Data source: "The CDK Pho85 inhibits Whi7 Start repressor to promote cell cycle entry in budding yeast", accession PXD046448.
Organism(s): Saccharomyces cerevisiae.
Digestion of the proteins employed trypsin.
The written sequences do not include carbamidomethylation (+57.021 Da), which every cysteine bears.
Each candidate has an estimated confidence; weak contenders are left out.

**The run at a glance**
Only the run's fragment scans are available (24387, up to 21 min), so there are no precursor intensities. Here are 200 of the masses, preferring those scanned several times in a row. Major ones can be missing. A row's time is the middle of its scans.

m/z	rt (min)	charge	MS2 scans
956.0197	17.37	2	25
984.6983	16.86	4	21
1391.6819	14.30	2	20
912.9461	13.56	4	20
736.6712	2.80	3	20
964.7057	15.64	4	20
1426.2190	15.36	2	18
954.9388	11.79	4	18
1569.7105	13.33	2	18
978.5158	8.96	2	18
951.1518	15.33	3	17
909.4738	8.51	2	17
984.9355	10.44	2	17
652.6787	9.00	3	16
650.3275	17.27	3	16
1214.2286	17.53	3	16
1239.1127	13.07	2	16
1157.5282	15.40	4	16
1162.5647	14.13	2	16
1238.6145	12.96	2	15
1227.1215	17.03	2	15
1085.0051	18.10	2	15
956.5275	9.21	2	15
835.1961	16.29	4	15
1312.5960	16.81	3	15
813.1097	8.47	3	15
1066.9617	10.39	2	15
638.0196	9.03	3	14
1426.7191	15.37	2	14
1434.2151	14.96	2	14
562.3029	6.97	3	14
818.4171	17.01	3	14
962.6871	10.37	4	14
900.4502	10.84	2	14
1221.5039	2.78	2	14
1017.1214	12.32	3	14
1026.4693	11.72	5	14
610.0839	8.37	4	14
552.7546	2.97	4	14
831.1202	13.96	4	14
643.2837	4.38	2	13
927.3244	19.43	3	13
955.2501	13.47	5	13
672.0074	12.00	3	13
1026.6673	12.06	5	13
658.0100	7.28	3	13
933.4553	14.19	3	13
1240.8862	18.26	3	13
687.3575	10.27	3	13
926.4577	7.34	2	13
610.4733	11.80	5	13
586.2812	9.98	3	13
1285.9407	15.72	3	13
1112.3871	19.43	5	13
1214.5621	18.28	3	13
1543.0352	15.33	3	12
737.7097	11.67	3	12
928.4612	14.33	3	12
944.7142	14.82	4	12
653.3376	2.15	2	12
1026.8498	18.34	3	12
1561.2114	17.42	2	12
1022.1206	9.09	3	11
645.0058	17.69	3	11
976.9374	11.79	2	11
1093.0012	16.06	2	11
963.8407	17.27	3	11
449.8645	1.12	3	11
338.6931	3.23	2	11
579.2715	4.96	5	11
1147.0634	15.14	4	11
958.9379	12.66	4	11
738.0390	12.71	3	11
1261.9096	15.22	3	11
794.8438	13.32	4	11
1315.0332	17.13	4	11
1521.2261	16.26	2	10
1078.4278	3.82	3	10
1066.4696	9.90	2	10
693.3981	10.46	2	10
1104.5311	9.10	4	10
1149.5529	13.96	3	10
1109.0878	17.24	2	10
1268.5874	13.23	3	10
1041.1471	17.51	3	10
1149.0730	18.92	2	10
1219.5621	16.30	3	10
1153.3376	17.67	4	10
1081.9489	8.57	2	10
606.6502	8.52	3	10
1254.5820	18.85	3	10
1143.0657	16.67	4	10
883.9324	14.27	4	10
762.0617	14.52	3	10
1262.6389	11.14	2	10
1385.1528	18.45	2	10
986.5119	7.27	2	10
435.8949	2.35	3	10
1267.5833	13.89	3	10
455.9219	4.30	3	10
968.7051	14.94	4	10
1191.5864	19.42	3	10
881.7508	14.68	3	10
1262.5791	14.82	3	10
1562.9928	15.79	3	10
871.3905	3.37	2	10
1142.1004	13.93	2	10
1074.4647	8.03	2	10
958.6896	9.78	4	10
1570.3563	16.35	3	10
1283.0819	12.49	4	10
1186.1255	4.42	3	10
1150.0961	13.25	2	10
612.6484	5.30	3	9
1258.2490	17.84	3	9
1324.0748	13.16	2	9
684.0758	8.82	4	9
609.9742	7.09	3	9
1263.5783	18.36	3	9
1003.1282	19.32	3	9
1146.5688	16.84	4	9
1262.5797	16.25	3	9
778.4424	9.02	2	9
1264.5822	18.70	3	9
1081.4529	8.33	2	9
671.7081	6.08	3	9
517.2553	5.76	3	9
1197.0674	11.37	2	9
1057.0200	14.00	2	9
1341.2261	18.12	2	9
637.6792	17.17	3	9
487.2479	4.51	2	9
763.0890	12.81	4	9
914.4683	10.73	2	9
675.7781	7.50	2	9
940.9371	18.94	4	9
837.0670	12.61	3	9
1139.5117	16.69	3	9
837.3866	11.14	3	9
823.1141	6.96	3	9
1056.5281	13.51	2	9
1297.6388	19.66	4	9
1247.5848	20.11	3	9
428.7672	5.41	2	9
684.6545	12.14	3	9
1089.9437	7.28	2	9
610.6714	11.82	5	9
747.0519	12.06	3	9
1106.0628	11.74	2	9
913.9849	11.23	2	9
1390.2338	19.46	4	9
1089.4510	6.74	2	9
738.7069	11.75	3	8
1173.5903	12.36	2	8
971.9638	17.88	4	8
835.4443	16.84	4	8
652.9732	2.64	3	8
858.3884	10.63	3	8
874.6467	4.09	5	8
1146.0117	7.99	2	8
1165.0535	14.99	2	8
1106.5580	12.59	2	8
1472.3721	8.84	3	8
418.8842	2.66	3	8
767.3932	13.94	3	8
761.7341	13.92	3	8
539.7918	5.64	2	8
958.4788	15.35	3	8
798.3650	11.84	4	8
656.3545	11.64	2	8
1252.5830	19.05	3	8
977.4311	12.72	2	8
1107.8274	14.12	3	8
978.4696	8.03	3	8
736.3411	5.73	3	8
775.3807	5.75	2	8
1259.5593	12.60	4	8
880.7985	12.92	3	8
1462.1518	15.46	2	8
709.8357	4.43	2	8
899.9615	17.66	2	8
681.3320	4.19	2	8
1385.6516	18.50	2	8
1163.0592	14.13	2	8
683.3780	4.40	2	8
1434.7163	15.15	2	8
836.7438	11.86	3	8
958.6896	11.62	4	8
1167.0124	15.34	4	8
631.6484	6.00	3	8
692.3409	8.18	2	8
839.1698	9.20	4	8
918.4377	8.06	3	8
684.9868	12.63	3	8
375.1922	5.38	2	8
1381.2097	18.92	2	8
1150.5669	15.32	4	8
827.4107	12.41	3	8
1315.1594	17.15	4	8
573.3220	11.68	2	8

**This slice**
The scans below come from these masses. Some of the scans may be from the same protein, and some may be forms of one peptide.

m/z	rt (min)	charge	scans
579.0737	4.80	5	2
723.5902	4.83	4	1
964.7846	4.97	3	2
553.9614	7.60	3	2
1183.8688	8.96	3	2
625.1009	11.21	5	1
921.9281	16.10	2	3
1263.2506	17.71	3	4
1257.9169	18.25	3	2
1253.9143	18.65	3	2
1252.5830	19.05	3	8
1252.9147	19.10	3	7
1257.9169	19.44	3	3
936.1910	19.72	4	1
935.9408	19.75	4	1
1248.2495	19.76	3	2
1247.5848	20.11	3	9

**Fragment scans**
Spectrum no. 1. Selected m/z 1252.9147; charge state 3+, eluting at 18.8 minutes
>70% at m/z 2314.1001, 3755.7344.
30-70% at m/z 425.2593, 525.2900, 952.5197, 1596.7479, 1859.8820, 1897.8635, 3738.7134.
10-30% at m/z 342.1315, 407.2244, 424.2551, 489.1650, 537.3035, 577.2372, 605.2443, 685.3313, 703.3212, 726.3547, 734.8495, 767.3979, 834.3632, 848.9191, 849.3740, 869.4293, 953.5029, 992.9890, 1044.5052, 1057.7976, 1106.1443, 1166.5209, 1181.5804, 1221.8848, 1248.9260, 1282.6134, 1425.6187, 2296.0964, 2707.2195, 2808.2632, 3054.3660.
Possible identities:
1) QVTLTCM[Oxidation]VTDFMPEDIYVEWTNN[Deamidated]GKTELNYK [moderate, 80%]
2) QVTLTCMVTDFM[Oxidation]PEDIYVEWTNN[Deamidated]GKTELNYK [very weak, 10%]
Fragments explained for the leading candidate: 342.1315: int PED, 424.2551: b4-H2O, 537.3035: y4, 685.3313: b6-H2O, 726.3547: y12-NH3++, 734.8495: y12++, 767.3979: y6, 848.9191: y14++, 952.5197: y8, 1044.5052: y17++, 1181.5804: y10, 1282.6134: y11, 1425.6187: b12-H2O, 1859.8820: y15, 1897.8635: b16, 2296.0964: y19-H2O, 2314.1001: y19, 2707.2195: y22, 2808.2632: y23, 3054.3660: y25

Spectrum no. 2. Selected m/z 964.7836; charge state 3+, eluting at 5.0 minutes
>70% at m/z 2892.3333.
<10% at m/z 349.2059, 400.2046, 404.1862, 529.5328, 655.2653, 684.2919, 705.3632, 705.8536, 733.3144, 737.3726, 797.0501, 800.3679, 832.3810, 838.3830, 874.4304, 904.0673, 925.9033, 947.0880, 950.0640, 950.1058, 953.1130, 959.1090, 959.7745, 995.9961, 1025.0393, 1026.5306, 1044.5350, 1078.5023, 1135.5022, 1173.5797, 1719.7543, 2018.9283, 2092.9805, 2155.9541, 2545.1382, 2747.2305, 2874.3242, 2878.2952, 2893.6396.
Possible identities:
1) NWVERN[Deamidated]SYSCSVVHEGLHNHHTTK [moderate, 75%]
2) N[Deamidated]WVERNSYSCSVVHEGLHNHHTTK [very weak, 15%]
Fragments explained for the leading candidate: 349.2059: y3, 400.2046: b3, 705.3632: y12++, 733.3144: b12-H2O++, 737.3726: y6, 800.3679: b6, 874.4304: y7, 959.1090: p-NH3+++, 1026.5306: y9-H2O, 1044.5350: y9, 1078.5023: b18++, 1135.5022: b19++, 1173.5797: y10, 1719.7543: b14, 2018.9283: b17, 2092.9805: y18, 2155.9541: b18, 2892.3333: p

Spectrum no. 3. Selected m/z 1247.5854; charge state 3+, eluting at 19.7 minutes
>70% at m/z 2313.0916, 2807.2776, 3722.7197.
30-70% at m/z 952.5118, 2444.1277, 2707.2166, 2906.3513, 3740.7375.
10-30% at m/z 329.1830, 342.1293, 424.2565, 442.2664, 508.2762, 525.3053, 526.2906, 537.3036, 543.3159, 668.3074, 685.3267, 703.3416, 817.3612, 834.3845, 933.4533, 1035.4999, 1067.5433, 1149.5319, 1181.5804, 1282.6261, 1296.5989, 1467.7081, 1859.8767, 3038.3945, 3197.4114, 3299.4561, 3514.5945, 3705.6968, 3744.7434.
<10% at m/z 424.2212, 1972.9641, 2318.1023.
Possible identities:
1) QVTLTCMVTDFMPEDIYVEWTNN[Deamidated]GKTELNYK [very strong, 98%]
Peaks accounted for: 329.1830: b3, 342.1293: int PED, 424.2212: y3, 424.2565: b4-H2O, 442.2664: b4, 525.3053: b5-H2O, 526.2906: b5-NH3, 537.3036: y4, 543.3159: b5, 685.3267: b6-H2O, 703.3416: b6, 817.3612: b7-NH3, 834.3845: b7, 933.4533: b8, 952.5118: y8, 1035.4999: y17-H2O++, 1067.5433: y9, 1149.5319: b10, 1181.5804: y10, 1282.6261: y11, 1296.5989: b11, 1859.8767: y15, 1972.9641: y16, 2707.2166: y22, 3038.3945: y25, 3299.4561: y27, 3740.7375: p

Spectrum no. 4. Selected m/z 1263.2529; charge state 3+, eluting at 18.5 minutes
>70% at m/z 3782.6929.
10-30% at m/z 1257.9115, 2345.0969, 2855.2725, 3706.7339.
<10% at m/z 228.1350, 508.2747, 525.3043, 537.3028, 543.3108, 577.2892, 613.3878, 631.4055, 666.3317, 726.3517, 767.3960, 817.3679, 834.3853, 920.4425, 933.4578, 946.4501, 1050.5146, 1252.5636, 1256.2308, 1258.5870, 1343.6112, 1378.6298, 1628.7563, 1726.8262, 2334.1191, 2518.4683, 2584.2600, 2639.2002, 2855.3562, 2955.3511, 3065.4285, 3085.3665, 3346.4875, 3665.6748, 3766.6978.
Possible identities:
1) QVTLTCMVTDFM[Oxidation]PEDIYVEW[Dioxidation]TNNGKTELNYK [very weak, 35%]
Peaks accounted for: 228.1350: b2, 525.3043: b5-H2O, 537.3028: y4, 543.3108: b5, 767.3960: y6, 817.3679: b7-NH3, 834.3853: b7, 933.4578: b8, 1628.7563: y13, 2345.0969: y19, 2639.2002: y21, 2855.2725: y23, 3085.3665: y25, 3346.4875: y27

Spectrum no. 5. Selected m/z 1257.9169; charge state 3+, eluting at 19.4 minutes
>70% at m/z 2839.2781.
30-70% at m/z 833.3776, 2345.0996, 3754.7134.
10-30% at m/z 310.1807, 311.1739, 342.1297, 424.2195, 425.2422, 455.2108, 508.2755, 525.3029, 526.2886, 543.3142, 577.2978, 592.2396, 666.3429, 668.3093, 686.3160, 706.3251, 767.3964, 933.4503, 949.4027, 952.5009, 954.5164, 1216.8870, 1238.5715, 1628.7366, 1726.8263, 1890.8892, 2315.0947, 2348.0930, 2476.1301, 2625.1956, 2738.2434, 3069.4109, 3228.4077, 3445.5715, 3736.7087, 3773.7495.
Relative to scan 3, this peptide measures about 30.99 Da heavier. Shared peaks include that scan's b5, b8, y3 and y8. Moved by the same mass: that scan's y22 to 2738.2434, y25 to 3069.4109.
Possible identities:
1) QVTLTCMVTDFM[Oxidation]PEDIYVEW[Oxidation]TNNGKTELNYK [weak, 60%]
2) QVTLTCMVTDFMP[Oxidation]EDIYVEW[Oxidation]TNNGKTELNYK [very weak, 20%]
3) QVTLTCMVTDFM[Oxidation]P[Oxidation]EDIYVEWTNNGKTELNYK [very weak, 10%]
Fragments explained for the leading candidate: 310.1807: y2, 311.1739: b3-H2O, 342.1297: int PED, 424.2195: y3, 425.2422: b4-NH3, 455.2108: int PEDI, 525.3029: b5-H2O, 526.2886: b5-NH3, 543.3142: b5, 666.3429: y5, 686.3160: b6-NH3, 767.3964: y6, 933.4503: b8, 952.5009: y8, 1238.5715: y20++, 2476.1301: y20, 2738.2434: y22, 2839.2781: y23, 3069.4109: y25, 3445.5715: b29-NH3

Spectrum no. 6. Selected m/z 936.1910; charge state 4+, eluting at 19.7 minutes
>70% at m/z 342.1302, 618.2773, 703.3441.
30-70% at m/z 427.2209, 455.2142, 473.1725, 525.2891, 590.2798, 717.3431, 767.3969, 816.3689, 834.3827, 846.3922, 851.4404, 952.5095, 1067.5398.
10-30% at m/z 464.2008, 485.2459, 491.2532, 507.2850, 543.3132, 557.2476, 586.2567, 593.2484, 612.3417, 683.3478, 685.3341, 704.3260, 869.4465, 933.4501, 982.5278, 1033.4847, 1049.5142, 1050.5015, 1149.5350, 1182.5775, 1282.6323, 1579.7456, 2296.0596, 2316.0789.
Possible identities:
1) QVTLTCMVTDFMPEDIYVEWTNN[Deamidated]GKTELNYK with an M+1 precursor [strong, 90%]
Peaks accounted for: 342.1302: int PED, 455.2142: int PEDI, 473.1725: int MPED, 491.2532: int DIYV, 543.3132: b5, 618.2773: int PEDIY, 685.3341: b6-H2O, 703.3441: b6, 717.3431: int PEDIYV, 767.3969: y6, 816.3689: b7-H2O, 834.3827: b7, 933.4501: b8, 952.5095: y8, 1049.5142: y9-H2O, 1050.5015: y9-NH3, 1067.5398: y9, 1149.5350: b10, 1282.6323: y11, 1579.7456: y13-H2O, 2296.0596: y19-H2O

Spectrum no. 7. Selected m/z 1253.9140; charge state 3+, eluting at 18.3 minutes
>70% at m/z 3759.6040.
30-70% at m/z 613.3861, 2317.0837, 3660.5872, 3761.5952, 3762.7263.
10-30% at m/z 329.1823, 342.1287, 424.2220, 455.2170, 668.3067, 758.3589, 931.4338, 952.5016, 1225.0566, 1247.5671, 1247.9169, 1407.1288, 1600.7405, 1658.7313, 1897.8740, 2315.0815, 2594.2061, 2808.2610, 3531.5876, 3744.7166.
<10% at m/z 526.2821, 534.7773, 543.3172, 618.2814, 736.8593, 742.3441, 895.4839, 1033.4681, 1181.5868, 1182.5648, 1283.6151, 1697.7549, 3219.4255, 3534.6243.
Possible identities:
1) QVTLTCM[Oxidation]VTDFMPEDIYVEW[Trp->Kynurenin]TNNGKTELNYK [very weak, 35%]
Peaks accounted for: 329.1823: b3, 342.1287: int PED, 424.2220: y3, 455.2170: int PEDI, 526.2821: b5-NH3, 543.3172: b5, 618.2814: int PEDIY, 895.4839: y7, 931.4338: b8-H2O, 952.5016: y8, 1033.4681: b9-NH3, 1247.9169: p-H2O+++, 1600.7405: y13, 1897.8740: b16, 2317.0837: y19, 2808.2610: b23

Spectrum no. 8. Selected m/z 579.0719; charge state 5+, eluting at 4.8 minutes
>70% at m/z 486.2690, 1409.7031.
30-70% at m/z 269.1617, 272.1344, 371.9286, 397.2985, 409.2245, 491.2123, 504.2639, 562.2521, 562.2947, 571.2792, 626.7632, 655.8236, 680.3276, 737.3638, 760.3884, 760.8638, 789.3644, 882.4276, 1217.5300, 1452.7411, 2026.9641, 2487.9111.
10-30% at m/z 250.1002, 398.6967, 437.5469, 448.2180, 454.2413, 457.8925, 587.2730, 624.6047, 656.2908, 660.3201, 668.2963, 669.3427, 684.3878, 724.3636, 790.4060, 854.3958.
Possible identities:
1) NWVERNSYSCSVVHEGLHNHHTTK [weak, 60%]
Peaks accounted for: 437.5469: y11+++, 486.2690: y4, 655.8236: y11++, 737.3638: y6, 1409.7031: y12

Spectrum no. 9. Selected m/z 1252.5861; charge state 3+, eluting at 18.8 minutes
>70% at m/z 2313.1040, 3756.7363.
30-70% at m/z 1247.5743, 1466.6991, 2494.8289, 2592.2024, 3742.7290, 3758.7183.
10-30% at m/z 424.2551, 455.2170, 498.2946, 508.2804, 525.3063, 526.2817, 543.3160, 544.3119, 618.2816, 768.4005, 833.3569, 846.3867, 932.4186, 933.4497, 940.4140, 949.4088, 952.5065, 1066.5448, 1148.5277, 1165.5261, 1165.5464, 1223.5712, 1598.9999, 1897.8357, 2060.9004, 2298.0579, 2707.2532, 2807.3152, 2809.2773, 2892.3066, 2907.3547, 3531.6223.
Possible identities:
1) QVTLTCM[Oxidation]VTDFMPEDIYVEWTNNGKTELNYK [strong, 90%]
Peaks accounted for: 424.2551: b4-H2O, 455.2170: int PEDI, 525.3063: b5-H2O, 526.2817: b5-NH3, 543.3160: b5, 618.2816: int PEDIY, 833.3569: b7-NH3, 932.4186: b8-NH3, 952.5065: y8, 1066.5448: y9, 1148.5277: y19-NH3++, 1165.5261: b10, 1897.8357: b16, 2060.9004: b17, 2313.1040: y19, 2807.3152: y23

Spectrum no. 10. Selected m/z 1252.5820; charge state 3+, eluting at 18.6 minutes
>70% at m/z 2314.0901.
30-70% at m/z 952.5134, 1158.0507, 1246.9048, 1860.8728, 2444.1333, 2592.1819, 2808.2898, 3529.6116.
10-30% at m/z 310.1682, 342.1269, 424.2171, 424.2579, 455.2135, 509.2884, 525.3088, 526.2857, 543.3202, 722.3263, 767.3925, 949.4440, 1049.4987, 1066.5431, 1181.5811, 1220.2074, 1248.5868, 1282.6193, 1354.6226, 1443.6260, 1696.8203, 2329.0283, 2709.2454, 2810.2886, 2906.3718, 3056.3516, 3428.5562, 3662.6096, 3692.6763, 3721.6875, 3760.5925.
The same precursor as scan 9 and at about the same time. The peaks in common include that scan's b5, y8 and y9.
Possible identities:
1) QVTLTCM[Oxidation]VTDFMPEDIYVEWTNNGKTELNYK [moderate, 80%]
2) QVTLTCMVTDFM[Oxidation]PEDIYVEWTNNGKTELNYK [very weak, 10%]
Fragments explained for the leading candidate: 342.1269: int PED, 424.2171: y3, 424.2579: b4-H2O, 455.2135: int PEDI, 525.3088: b5-H2O, 526.2857: b5-NH3, 543.3202: b5, 767.3925: y6, 949.4440: b8, 952.5134: y8, 1066.5431: y9, 1246.9048: p-NH3+++, 1248.5868: b11-CH4SO, 1443.6260: b12, 2444.1333: y20, 2906.3718: y24, 3428.5562: b29-H2O

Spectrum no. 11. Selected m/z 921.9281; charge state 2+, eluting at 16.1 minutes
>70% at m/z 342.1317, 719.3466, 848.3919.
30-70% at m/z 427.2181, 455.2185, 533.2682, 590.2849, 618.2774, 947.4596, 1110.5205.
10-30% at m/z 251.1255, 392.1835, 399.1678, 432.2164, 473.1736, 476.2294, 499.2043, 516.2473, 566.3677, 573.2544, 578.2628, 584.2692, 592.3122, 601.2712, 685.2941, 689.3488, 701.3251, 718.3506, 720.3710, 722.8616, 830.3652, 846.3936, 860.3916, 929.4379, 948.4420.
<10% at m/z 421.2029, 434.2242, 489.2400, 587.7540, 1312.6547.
Possible identities:
1) FMPEDIYVEWTNNGK [strong, 90%]
Peaks accounted for: 342.1317: int PED, 392.1835: int DIY, 432.2164: y4, 473.1736: int MPED, 516.2473: int VEWT, 533.2682: y5, 578.2628: int YVEW, 618.2774: int PEDIY, 719.3466: y6, 848.3919: y7, 947.4596: y8, 1110.5205: y9

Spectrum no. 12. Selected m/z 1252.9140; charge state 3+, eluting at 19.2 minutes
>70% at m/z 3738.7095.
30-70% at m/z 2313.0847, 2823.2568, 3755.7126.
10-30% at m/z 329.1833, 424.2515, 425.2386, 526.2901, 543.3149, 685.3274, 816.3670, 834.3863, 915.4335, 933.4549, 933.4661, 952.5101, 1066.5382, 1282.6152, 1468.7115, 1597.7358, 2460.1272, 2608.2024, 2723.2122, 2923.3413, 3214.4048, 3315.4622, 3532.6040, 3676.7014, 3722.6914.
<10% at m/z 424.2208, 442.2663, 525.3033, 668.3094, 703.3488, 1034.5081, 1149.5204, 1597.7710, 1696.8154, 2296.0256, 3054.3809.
Possible identities:
1) QVTLTCMVTDFM[Oxidation]PEDIYVEWTNN[Deamidated]GKTELNYK [weak, 45%]
2) QVTLTCMVTDFM[Oxidation]PEDIYVEWTN[Deamidated]NGKTELNYK [weak, 45%]
Fragments explained for the leading candidate: 329.1833: b3, 424.2208: y3, 424.2515: b4-H2O, 425.2386: b4-NH3, 442.2663: b4, 525.3033: b5-H2O, 526.2901: b5-NH3, 543.3149: b5, 685.3274: b6-H2O, 703.3488: b6, 816.3670: b7-H2O, 834.3863: b7, 915.4335: b8-H2O, 933.4549: b8, 952.5101: y8, 1034.5081: b9, 1149.5204: b10, 1282.6152: y11, 1468.7115: y12, 1597.7358: y13, 1696.8154: y14, 2608.2024: y21, 2723.2122: y22, 2923.3413: y24, 3054.3809: y25, 3214.4048: y26, 3315.4622: y27

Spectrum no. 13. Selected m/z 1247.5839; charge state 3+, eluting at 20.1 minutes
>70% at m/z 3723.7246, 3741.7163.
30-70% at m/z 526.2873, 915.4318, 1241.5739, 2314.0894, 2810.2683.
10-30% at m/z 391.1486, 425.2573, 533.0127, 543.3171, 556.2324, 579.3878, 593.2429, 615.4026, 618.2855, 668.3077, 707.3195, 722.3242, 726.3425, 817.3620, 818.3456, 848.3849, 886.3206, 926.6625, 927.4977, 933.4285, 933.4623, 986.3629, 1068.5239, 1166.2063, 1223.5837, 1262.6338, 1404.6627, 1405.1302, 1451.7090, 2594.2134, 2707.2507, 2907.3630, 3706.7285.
Possible identities:
1) QVTLTCMVTDFMPEDIYVEWTNN[Deamidated]GKTELNYK [weak, 40%]
2) QVTLTCMVTDFMPEDIYVEWTNNGKTELN[Deamidated]YK [very weak, 10%]
3) QVTLTCMVTDFMPEDIYVEWTN[Deamidated]NGKTELNYK [very weak, 10%]
Fragments explained for the leading candidate: 391.1486: int CMV, 526.2873: b5-NH3, 543.3171: b5, 618.2855: int PEDIY, 726.3425: y12-NH3++, 817.3620: b7-NH3, 933.4623: b8, 1241.5739: p-H2O+++, 1404.6627: y23++, 1451.7090: y12-NH3, 2314.0894: y19, 2707.2507: y22, 2907.3630: y24

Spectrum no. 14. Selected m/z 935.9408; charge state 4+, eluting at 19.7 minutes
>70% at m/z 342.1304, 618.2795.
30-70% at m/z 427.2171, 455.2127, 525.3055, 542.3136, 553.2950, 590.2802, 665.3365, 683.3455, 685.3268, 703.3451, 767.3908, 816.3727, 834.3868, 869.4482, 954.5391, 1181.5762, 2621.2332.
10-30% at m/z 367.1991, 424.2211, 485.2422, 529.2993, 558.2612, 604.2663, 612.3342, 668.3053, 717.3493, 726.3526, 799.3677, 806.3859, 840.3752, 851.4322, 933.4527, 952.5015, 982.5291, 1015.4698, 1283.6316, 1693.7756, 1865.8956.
Same neutral mass as scan 3, at another charge and at about the same time. The peaks in common include that scan's b6, b7, b8, y3, y8 and y10.
Possible identities:
1) QVTLTCMVTDFMPEDIYVEWTNN[Deamidated]GKTELNYK [moderate, 75%]
2) QVTLTCMVTDFMPEDIYVEWTN[Deamidated]NGKTELNYK [very weak, 10%]
Fragments explained for the leading candidate: 342.1304: int PED, 424.2211: y3, 455.2127: int PEDI, 525.3055: b5-H2O, 618.2795: int PEDIY, 685.3268: b6-H2O, 703.3451: b6, 717.3493: int PEDIYV, 726.3526: y12-NH3++, 767.3908: y6, 799.3677: y13++, 806.3859: a7, 816.3727: b7-H2O, 834.3868: b7, 933.4527: b8, 952.5015: y8, 1181.5762: y10

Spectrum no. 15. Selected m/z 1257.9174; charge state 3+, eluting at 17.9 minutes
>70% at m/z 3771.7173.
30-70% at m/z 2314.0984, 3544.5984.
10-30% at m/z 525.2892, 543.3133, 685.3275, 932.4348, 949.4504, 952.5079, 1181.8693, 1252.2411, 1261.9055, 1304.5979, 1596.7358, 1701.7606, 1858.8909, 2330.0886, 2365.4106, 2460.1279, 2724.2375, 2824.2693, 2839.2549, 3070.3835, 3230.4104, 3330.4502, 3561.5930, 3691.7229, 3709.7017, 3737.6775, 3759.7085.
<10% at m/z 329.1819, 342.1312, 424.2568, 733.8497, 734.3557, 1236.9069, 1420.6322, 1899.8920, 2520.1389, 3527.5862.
Against scan 3, this peptide measures about 31.00 Da heavier. Recurring here: scan 3's b3, b5 and y8. Moved by the same mass: scan 3's y27 to 3330.4502.
Possible identities:
1) QVTLTCM[Oxidation]VTDFM[Oxidation]PEDIYVEWTNNGKTELNYK [strong, 90%]
Peaks accounted for: 329.1819: b3, 342.1312: int PED, 424.2568: b4-H2O, 543.3133: b5, 685.3275: b6-H2O, 734.3557: y12++, 949.4504: b8, 952.5079: y8, 1252.2411: p-NH3+++, 1858.8909: y15, 2460.1279: y20, 3330.4502: y27, 3527.5862: y29-NH3, 3544.5984: y29, 3561.5930: b30-CH4SO, 3771.7173: p

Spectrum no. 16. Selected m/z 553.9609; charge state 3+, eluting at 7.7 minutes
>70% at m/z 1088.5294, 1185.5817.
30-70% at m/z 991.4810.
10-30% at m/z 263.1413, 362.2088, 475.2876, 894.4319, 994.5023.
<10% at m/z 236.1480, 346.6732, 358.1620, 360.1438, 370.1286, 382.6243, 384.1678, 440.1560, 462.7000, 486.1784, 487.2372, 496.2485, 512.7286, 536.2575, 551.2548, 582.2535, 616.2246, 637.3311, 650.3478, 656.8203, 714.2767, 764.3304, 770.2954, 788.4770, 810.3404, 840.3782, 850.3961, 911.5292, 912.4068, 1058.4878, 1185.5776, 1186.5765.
Possible identities:
1) VYVLPPPEEEMTKK [strong, 90%]
Peaks accounted for: 263.1413: b2, 362.2088: b3, 475.2876: b4, 487.2372: y8-H2O++, 496.2485: y8++, 536.2575: y9-NH3++, 894.4319: y7, 991.4810: y8, 1088.5294: y9, 1185.5817: y10, 1186.5765: y10 iso1

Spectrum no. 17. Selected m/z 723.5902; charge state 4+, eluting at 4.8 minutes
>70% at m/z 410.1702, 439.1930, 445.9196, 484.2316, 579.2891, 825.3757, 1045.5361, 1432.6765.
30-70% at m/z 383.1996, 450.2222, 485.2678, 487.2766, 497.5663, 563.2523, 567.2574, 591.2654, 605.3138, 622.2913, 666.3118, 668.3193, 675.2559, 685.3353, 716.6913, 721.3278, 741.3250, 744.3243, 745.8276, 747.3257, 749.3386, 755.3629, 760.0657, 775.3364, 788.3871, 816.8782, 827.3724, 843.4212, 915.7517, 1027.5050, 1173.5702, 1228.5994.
Possible identities:
1) NWVERNSYSCSVVHEGLHNHHTTK [weak, 60%]
Peaks accounted for: 605.3138: y5-H2O, 668.3193: b5-NH3, 685.3353: b5, 788.3871: y20+++, 915.7517: b23+++, 1027.5050: y9-NH3, 1173.5702: y10

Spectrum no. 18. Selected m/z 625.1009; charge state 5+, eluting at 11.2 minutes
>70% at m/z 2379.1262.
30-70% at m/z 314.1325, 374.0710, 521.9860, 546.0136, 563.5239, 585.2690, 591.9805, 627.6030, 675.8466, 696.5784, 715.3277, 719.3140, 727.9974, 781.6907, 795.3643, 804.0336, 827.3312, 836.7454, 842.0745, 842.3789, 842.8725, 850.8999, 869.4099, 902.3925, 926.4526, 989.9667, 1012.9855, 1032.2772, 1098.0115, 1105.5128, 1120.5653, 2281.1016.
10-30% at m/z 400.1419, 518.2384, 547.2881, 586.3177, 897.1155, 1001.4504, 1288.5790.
Possible identities: no peptide assigned

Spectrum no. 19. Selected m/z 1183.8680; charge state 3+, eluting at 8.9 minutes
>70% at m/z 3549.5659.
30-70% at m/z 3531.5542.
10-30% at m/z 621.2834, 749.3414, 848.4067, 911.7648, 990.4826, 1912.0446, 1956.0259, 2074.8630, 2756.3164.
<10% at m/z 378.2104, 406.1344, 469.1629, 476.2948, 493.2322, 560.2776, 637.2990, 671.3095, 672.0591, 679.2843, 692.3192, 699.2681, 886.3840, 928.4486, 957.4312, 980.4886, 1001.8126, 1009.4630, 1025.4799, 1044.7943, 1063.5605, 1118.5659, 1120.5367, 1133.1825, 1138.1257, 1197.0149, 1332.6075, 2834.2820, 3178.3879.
Possible identities:
1) GGEQNTEGLDGVEEKADTEDIDQEAAVQQDSGSK [strong, 90%]
Protein: Midasin (MDN1, Q12019)
Peaks accounted for: 469.1629: b5-NH3, 493.2322: y5, 560.2776: y11++, 621.2834: y6, 699.2681: b7-NH3, 749.3414: y7, 848.4067: y8, 886.3840: b9, 990.4826: y10, 1197.0149: y22++, 1332.6075: y25++, 2074.8630: b20, 2834.2820: y27, 3178.3879: y30, 3549.5659: p

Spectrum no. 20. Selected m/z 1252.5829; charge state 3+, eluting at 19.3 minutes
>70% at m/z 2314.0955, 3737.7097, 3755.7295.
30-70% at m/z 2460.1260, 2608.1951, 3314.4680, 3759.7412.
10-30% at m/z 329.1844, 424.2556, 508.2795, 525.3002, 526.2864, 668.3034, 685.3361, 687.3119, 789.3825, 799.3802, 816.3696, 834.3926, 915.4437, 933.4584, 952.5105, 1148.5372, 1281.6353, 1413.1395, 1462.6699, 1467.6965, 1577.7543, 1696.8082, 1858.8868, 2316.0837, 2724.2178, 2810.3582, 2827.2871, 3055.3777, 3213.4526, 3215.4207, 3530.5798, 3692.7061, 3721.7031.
Compared with scan 15, the neutral mass is about 16.00 Da lighter. The peaks in common include scan 15's b3, y8, y15 and y20. Shifted by that mass: that scan's b8 to 933.4584, y27 to 3314.4680.
Possible identities:
1) QVTLTCMVTDFM[Oxidation]PEDIYVEWTNNGKTELNYK [strong, 90%]
Peaks accounted for: 329.1844: b3, 424.2556: b4-H2O, 525.3002: b5-H2O, 526.2864: b5-NH3, 685.3361: b6-H2O, 816.3696: b7-H2O, 834.3926: b7, 915.4437: b8-H2O, 933.4584: b8, 952.5105: y8, 1148.5372: y19-NH3++, 1281.6353: y11, 1467.6965: y12, 1858.8868: y15, 2460.1260: y20, 3213.4526: y26, 3314.4680: y27, 3755.7295: p

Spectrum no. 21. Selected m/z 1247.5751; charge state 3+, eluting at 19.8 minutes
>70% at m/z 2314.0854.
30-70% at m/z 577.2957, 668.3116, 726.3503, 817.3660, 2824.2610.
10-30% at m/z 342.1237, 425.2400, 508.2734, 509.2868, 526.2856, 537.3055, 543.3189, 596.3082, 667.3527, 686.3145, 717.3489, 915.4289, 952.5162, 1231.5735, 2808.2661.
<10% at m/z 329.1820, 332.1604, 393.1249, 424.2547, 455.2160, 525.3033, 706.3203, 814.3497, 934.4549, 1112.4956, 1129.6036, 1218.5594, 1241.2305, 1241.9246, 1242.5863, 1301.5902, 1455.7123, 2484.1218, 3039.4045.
Same precursor as scan 3 and at about the same time. Shared peaks include that scan's b3, b5, y4 and y8.
Possible identities:
1) QVTLTCMVTDFMPEDIYVEWTNN[Deamidated]GKTELNYK [weak, 55%]
Peaks accounted for: 329.1820: b3, 393.1249: int TCM, 424.2547: b4-H2O, 425.2400: b4-NH3, 455.2160: int PEDI, 525.3033: b5-H2O, 526.2856: b5-NH3, 537.3055: y4, 543.3189: b5, 686.3145: b6-NH3, 717.3489: int PEDIYV, 726.3503: y12-NH3++, 817.3660: b7-NH3, 915.4289: b8-H2O, 952.5162: y8, 1241.9246: p-NH3+++, 2314.0854: y19, 2808.2661: y23

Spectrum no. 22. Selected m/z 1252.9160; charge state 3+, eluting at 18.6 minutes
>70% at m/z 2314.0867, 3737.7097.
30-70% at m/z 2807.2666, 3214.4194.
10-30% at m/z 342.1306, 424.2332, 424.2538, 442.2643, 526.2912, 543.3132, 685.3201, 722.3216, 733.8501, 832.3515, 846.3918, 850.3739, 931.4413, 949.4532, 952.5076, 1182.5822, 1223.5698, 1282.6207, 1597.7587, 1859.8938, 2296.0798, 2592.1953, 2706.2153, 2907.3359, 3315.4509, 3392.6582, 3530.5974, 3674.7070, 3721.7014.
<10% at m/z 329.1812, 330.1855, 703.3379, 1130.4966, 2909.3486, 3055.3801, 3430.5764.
Relative to scan 9, the neutral mass is about 0.99 Da heavier. Shared peaks include that scan's b5 and y8. Shifted by that mass: scan 9's y19 to 2314.0867.
Possible identities:
1) QVTLTCM[Oxidation]VTDFMPEDIYVEWTNN[Deamidated]GKTELNYK [moderate, 80%]
2) QVTLTCM[Oxidation]VTDFMPEDIYVEWTN[Deamidated]NGKTELNYK [very weak, 5%]
Fragments explained for the leading candidate: 329.1812: b3, 342.1306: int PED, 424.2538: b4-H2O, 442.2643: b4, 526.2912: b5-NH3, 543.3132: b5, 685.3201: b6-H2O, 703.3379: b6, 850.3739: b7, 931.4413: b8-H2O, 949.4532: b8, 952.5076: y8, 1282.6207: y11, 1597.7587: y13, 1859.8938: y15, 2296.0798: y19-H2O, 2314.0867: y19, 2592.1953: y21, 2907.3359: y24, 3214.4194: y26, 3315.4509: y27

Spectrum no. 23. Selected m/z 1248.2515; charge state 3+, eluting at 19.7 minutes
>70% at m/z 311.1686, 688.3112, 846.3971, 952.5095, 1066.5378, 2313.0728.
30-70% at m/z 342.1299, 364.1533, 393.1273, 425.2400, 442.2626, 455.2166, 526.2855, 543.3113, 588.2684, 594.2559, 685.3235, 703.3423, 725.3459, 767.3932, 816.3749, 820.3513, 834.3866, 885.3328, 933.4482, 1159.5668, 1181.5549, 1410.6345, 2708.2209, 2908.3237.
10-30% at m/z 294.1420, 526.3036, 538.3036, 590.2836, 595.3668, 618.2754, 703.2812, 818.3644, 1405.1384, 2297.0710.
Possible identities:
1) QVTLTCMVTDFMPEDIYVEWTNNGKTELNYK with an M+3 precursor [weak, 55%]
2) QVTLTCMVTDFMPEDIYVEWTNN[Deamidated]GKTELNYK with an M+2 precursor [very weak, 20%]
3) QVTLTCMVTDFMPEDIYVEWTN[Deamidated]NGKTELNYK with an M+2 precursor [very weak, 15%]
Fragments explained for the leading candidate: 311.1686: b3-H2O, 342.1299: int PED, 393.1273: int TCM, 425.2400: b4-NH3, 442.2626: b4, 526.2855: b5-NH3, 543.3113: b5, 618.2754: int PEDIY, 685.3235: b6-H2O, 703.3423: b6, 725.3459: y12-H2O++, 767.3932: y6, 816.3749: b7-H2O, 834.3866: b7, 933.4482: b8, 952.5095: y8, 1066.5378: y9, 1410.6345: b12-NH3, 2313.0728: y19

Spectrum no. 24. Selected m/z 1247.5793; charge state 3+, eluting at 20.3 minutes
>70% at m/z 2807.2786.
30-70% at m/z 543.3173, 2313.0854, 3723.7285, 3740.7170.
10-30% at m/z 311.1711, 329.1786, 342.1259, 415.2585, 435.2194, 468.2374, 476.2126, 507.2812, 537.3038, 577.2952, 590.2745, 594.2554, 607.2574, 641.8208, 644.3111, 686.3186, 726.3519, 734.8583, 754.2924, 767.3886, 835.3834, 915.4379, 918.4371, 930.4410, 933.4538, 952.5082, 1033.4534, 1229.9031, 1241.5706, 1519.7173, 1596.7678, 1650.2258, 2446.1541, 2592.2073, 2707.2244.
The same precursor as scan 3. The peaks in common include scan 3's b3, b5, b8, y4, y8 and y22.
Possible identities:
1) QVTLTCMVTDFMPEDIYVEWTNN[Deamidated]GKTELNYK [weak, 55%]
2) QVTLTCMVTDFMPEDIYVEWTNNGKTELNYK with an M+1 precursor [very weak, 5%]
Fragments explained for the leading candidate: 311.1711: b3-H2O, 329.1786: b3, 415.2585: int VTLT, 468.2374: y8-NH3++, 537.3038: y4, 543.3173: b5, 641.8208: y11++, 686.3186: b6-NH3, 726.3519: y12-NH3++, 734.8583: y12++, 767.3886: y6, 915.4379: b8-H2O, 930.4410: y15++, 933.4538: b8, 952.5082: y8, 1241.5706: p-H2O+++, 1519.7173: y25++, 1650.2258: y27++, 2592.2073: y21, 2707.2244: y22, 3740.7170: p

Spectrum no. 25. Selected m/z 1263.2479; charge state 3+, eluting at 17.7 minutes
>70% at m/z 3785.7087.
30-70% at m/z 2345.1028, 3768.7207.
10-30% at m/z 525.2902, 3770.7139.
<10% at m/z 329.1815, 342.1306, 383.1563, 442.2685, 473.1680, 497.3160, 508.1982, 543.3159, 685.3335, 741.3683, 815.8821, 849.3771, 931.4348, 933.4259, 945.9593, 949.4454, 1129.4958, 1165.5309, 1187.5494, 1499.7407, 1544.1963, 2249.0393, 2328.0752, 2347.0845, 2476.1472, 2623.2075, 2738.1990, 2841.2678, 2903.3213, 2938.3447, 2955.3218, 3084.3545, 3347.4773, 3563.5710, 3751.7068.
Possible identities:
1) QVTLTCM[Oxidation]VTDFMPEDIYVEW[Dioxidation]TNNGKTELNYK [very weak, 30%]
Peaks accounted for: 329.1815: b3, 342.1306: int PED, 442.2685: b4, 543.3159: b5, 685.3335: b6-H2O, 741.3683: y12-H2O++, 931.4348: b8-H2O, 945.9593: y15++, 949.4454: b8, 1165.5309: b10, 1499.7407: y12, 2328.0752: y19-NH3, 2345.1028: y19, 2476.1472: y20, 2623.2075: y21, 2738.1990: y22, 2938.3447: y24, 3347.4773: b28-NH3

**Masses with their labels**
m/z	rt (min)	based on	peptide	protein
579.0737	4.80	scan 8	NWVERNSYSCSVVHEGLHNHHTTK (uncertain)	-
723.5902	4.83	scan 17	NWVERNSYSCSVVHEGLHNHHTTK (uncertain)	-
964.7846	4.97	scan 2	NWVERN[Deamidated]SYSCSVVHEGLHNHHTTK (site uncertain)	-
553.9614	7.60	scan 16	VYVLPPPEEEMTKK	-
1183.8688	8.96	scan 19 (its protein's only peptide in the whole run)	GGEQNTEGLDGVEEKADTEDIDQEAAVQQDSGSK	MDN1 (rests on one peptide)
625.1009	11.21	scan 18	unknown	-
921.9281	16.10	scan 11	FMPEDIYVEWTNNGK	-
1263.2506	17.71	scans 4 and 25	QVTLTCMVTDFM[Oxidation]PEDIYVEW[Dioxidation]TNNGKTELNYK (only a guess)	-
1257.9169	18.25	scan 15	QVTLTCM[Oxidation]VTDFM[Oxidation]PEDIYVEWTNNGKTELNYK	-
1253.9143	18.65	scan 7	QVTLTCM[Oxidation]VTDFMPEDIYVEW[Trp->Kynurenin]TNNGKTELNYK (only a guess)	-
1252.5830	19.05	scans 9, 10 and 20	QVTLTCMVTDFM[Oxidation]PEDIYVEWTNNGKTELNYK	-
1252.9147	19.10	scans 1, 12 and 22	QVTLTCM[Oxidation]VTDFMPEDIYVEWTNN[Deamidated]GKTELNYK (site uncertain)	-
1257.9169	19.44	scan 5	QVTLTCMVTDFM[Oxidation]PEDIYVEW[Oxidation]TNNGKTELNYK (site uncertain)	-
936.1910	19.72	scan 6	QVTLTCMVTDFMPEDIYVEWTNN[Deamidated]GKTELNYK with an M+1 precursor	-
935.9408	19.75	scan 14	QVTLTCMVTDFMPEDIYVEWTNN[Deamidated]GKTELNYK (site uncertain)	-
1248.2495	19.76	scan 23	QVTLTCMVTDFMPEDIYVEWTNNGKTELNYK with an M+3 precursor (uncertain)	-
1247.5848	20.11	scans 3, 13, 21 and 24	QVTLTCMVTDFMPEDIYVEWTNN[Deamidated]GKTELNYK	-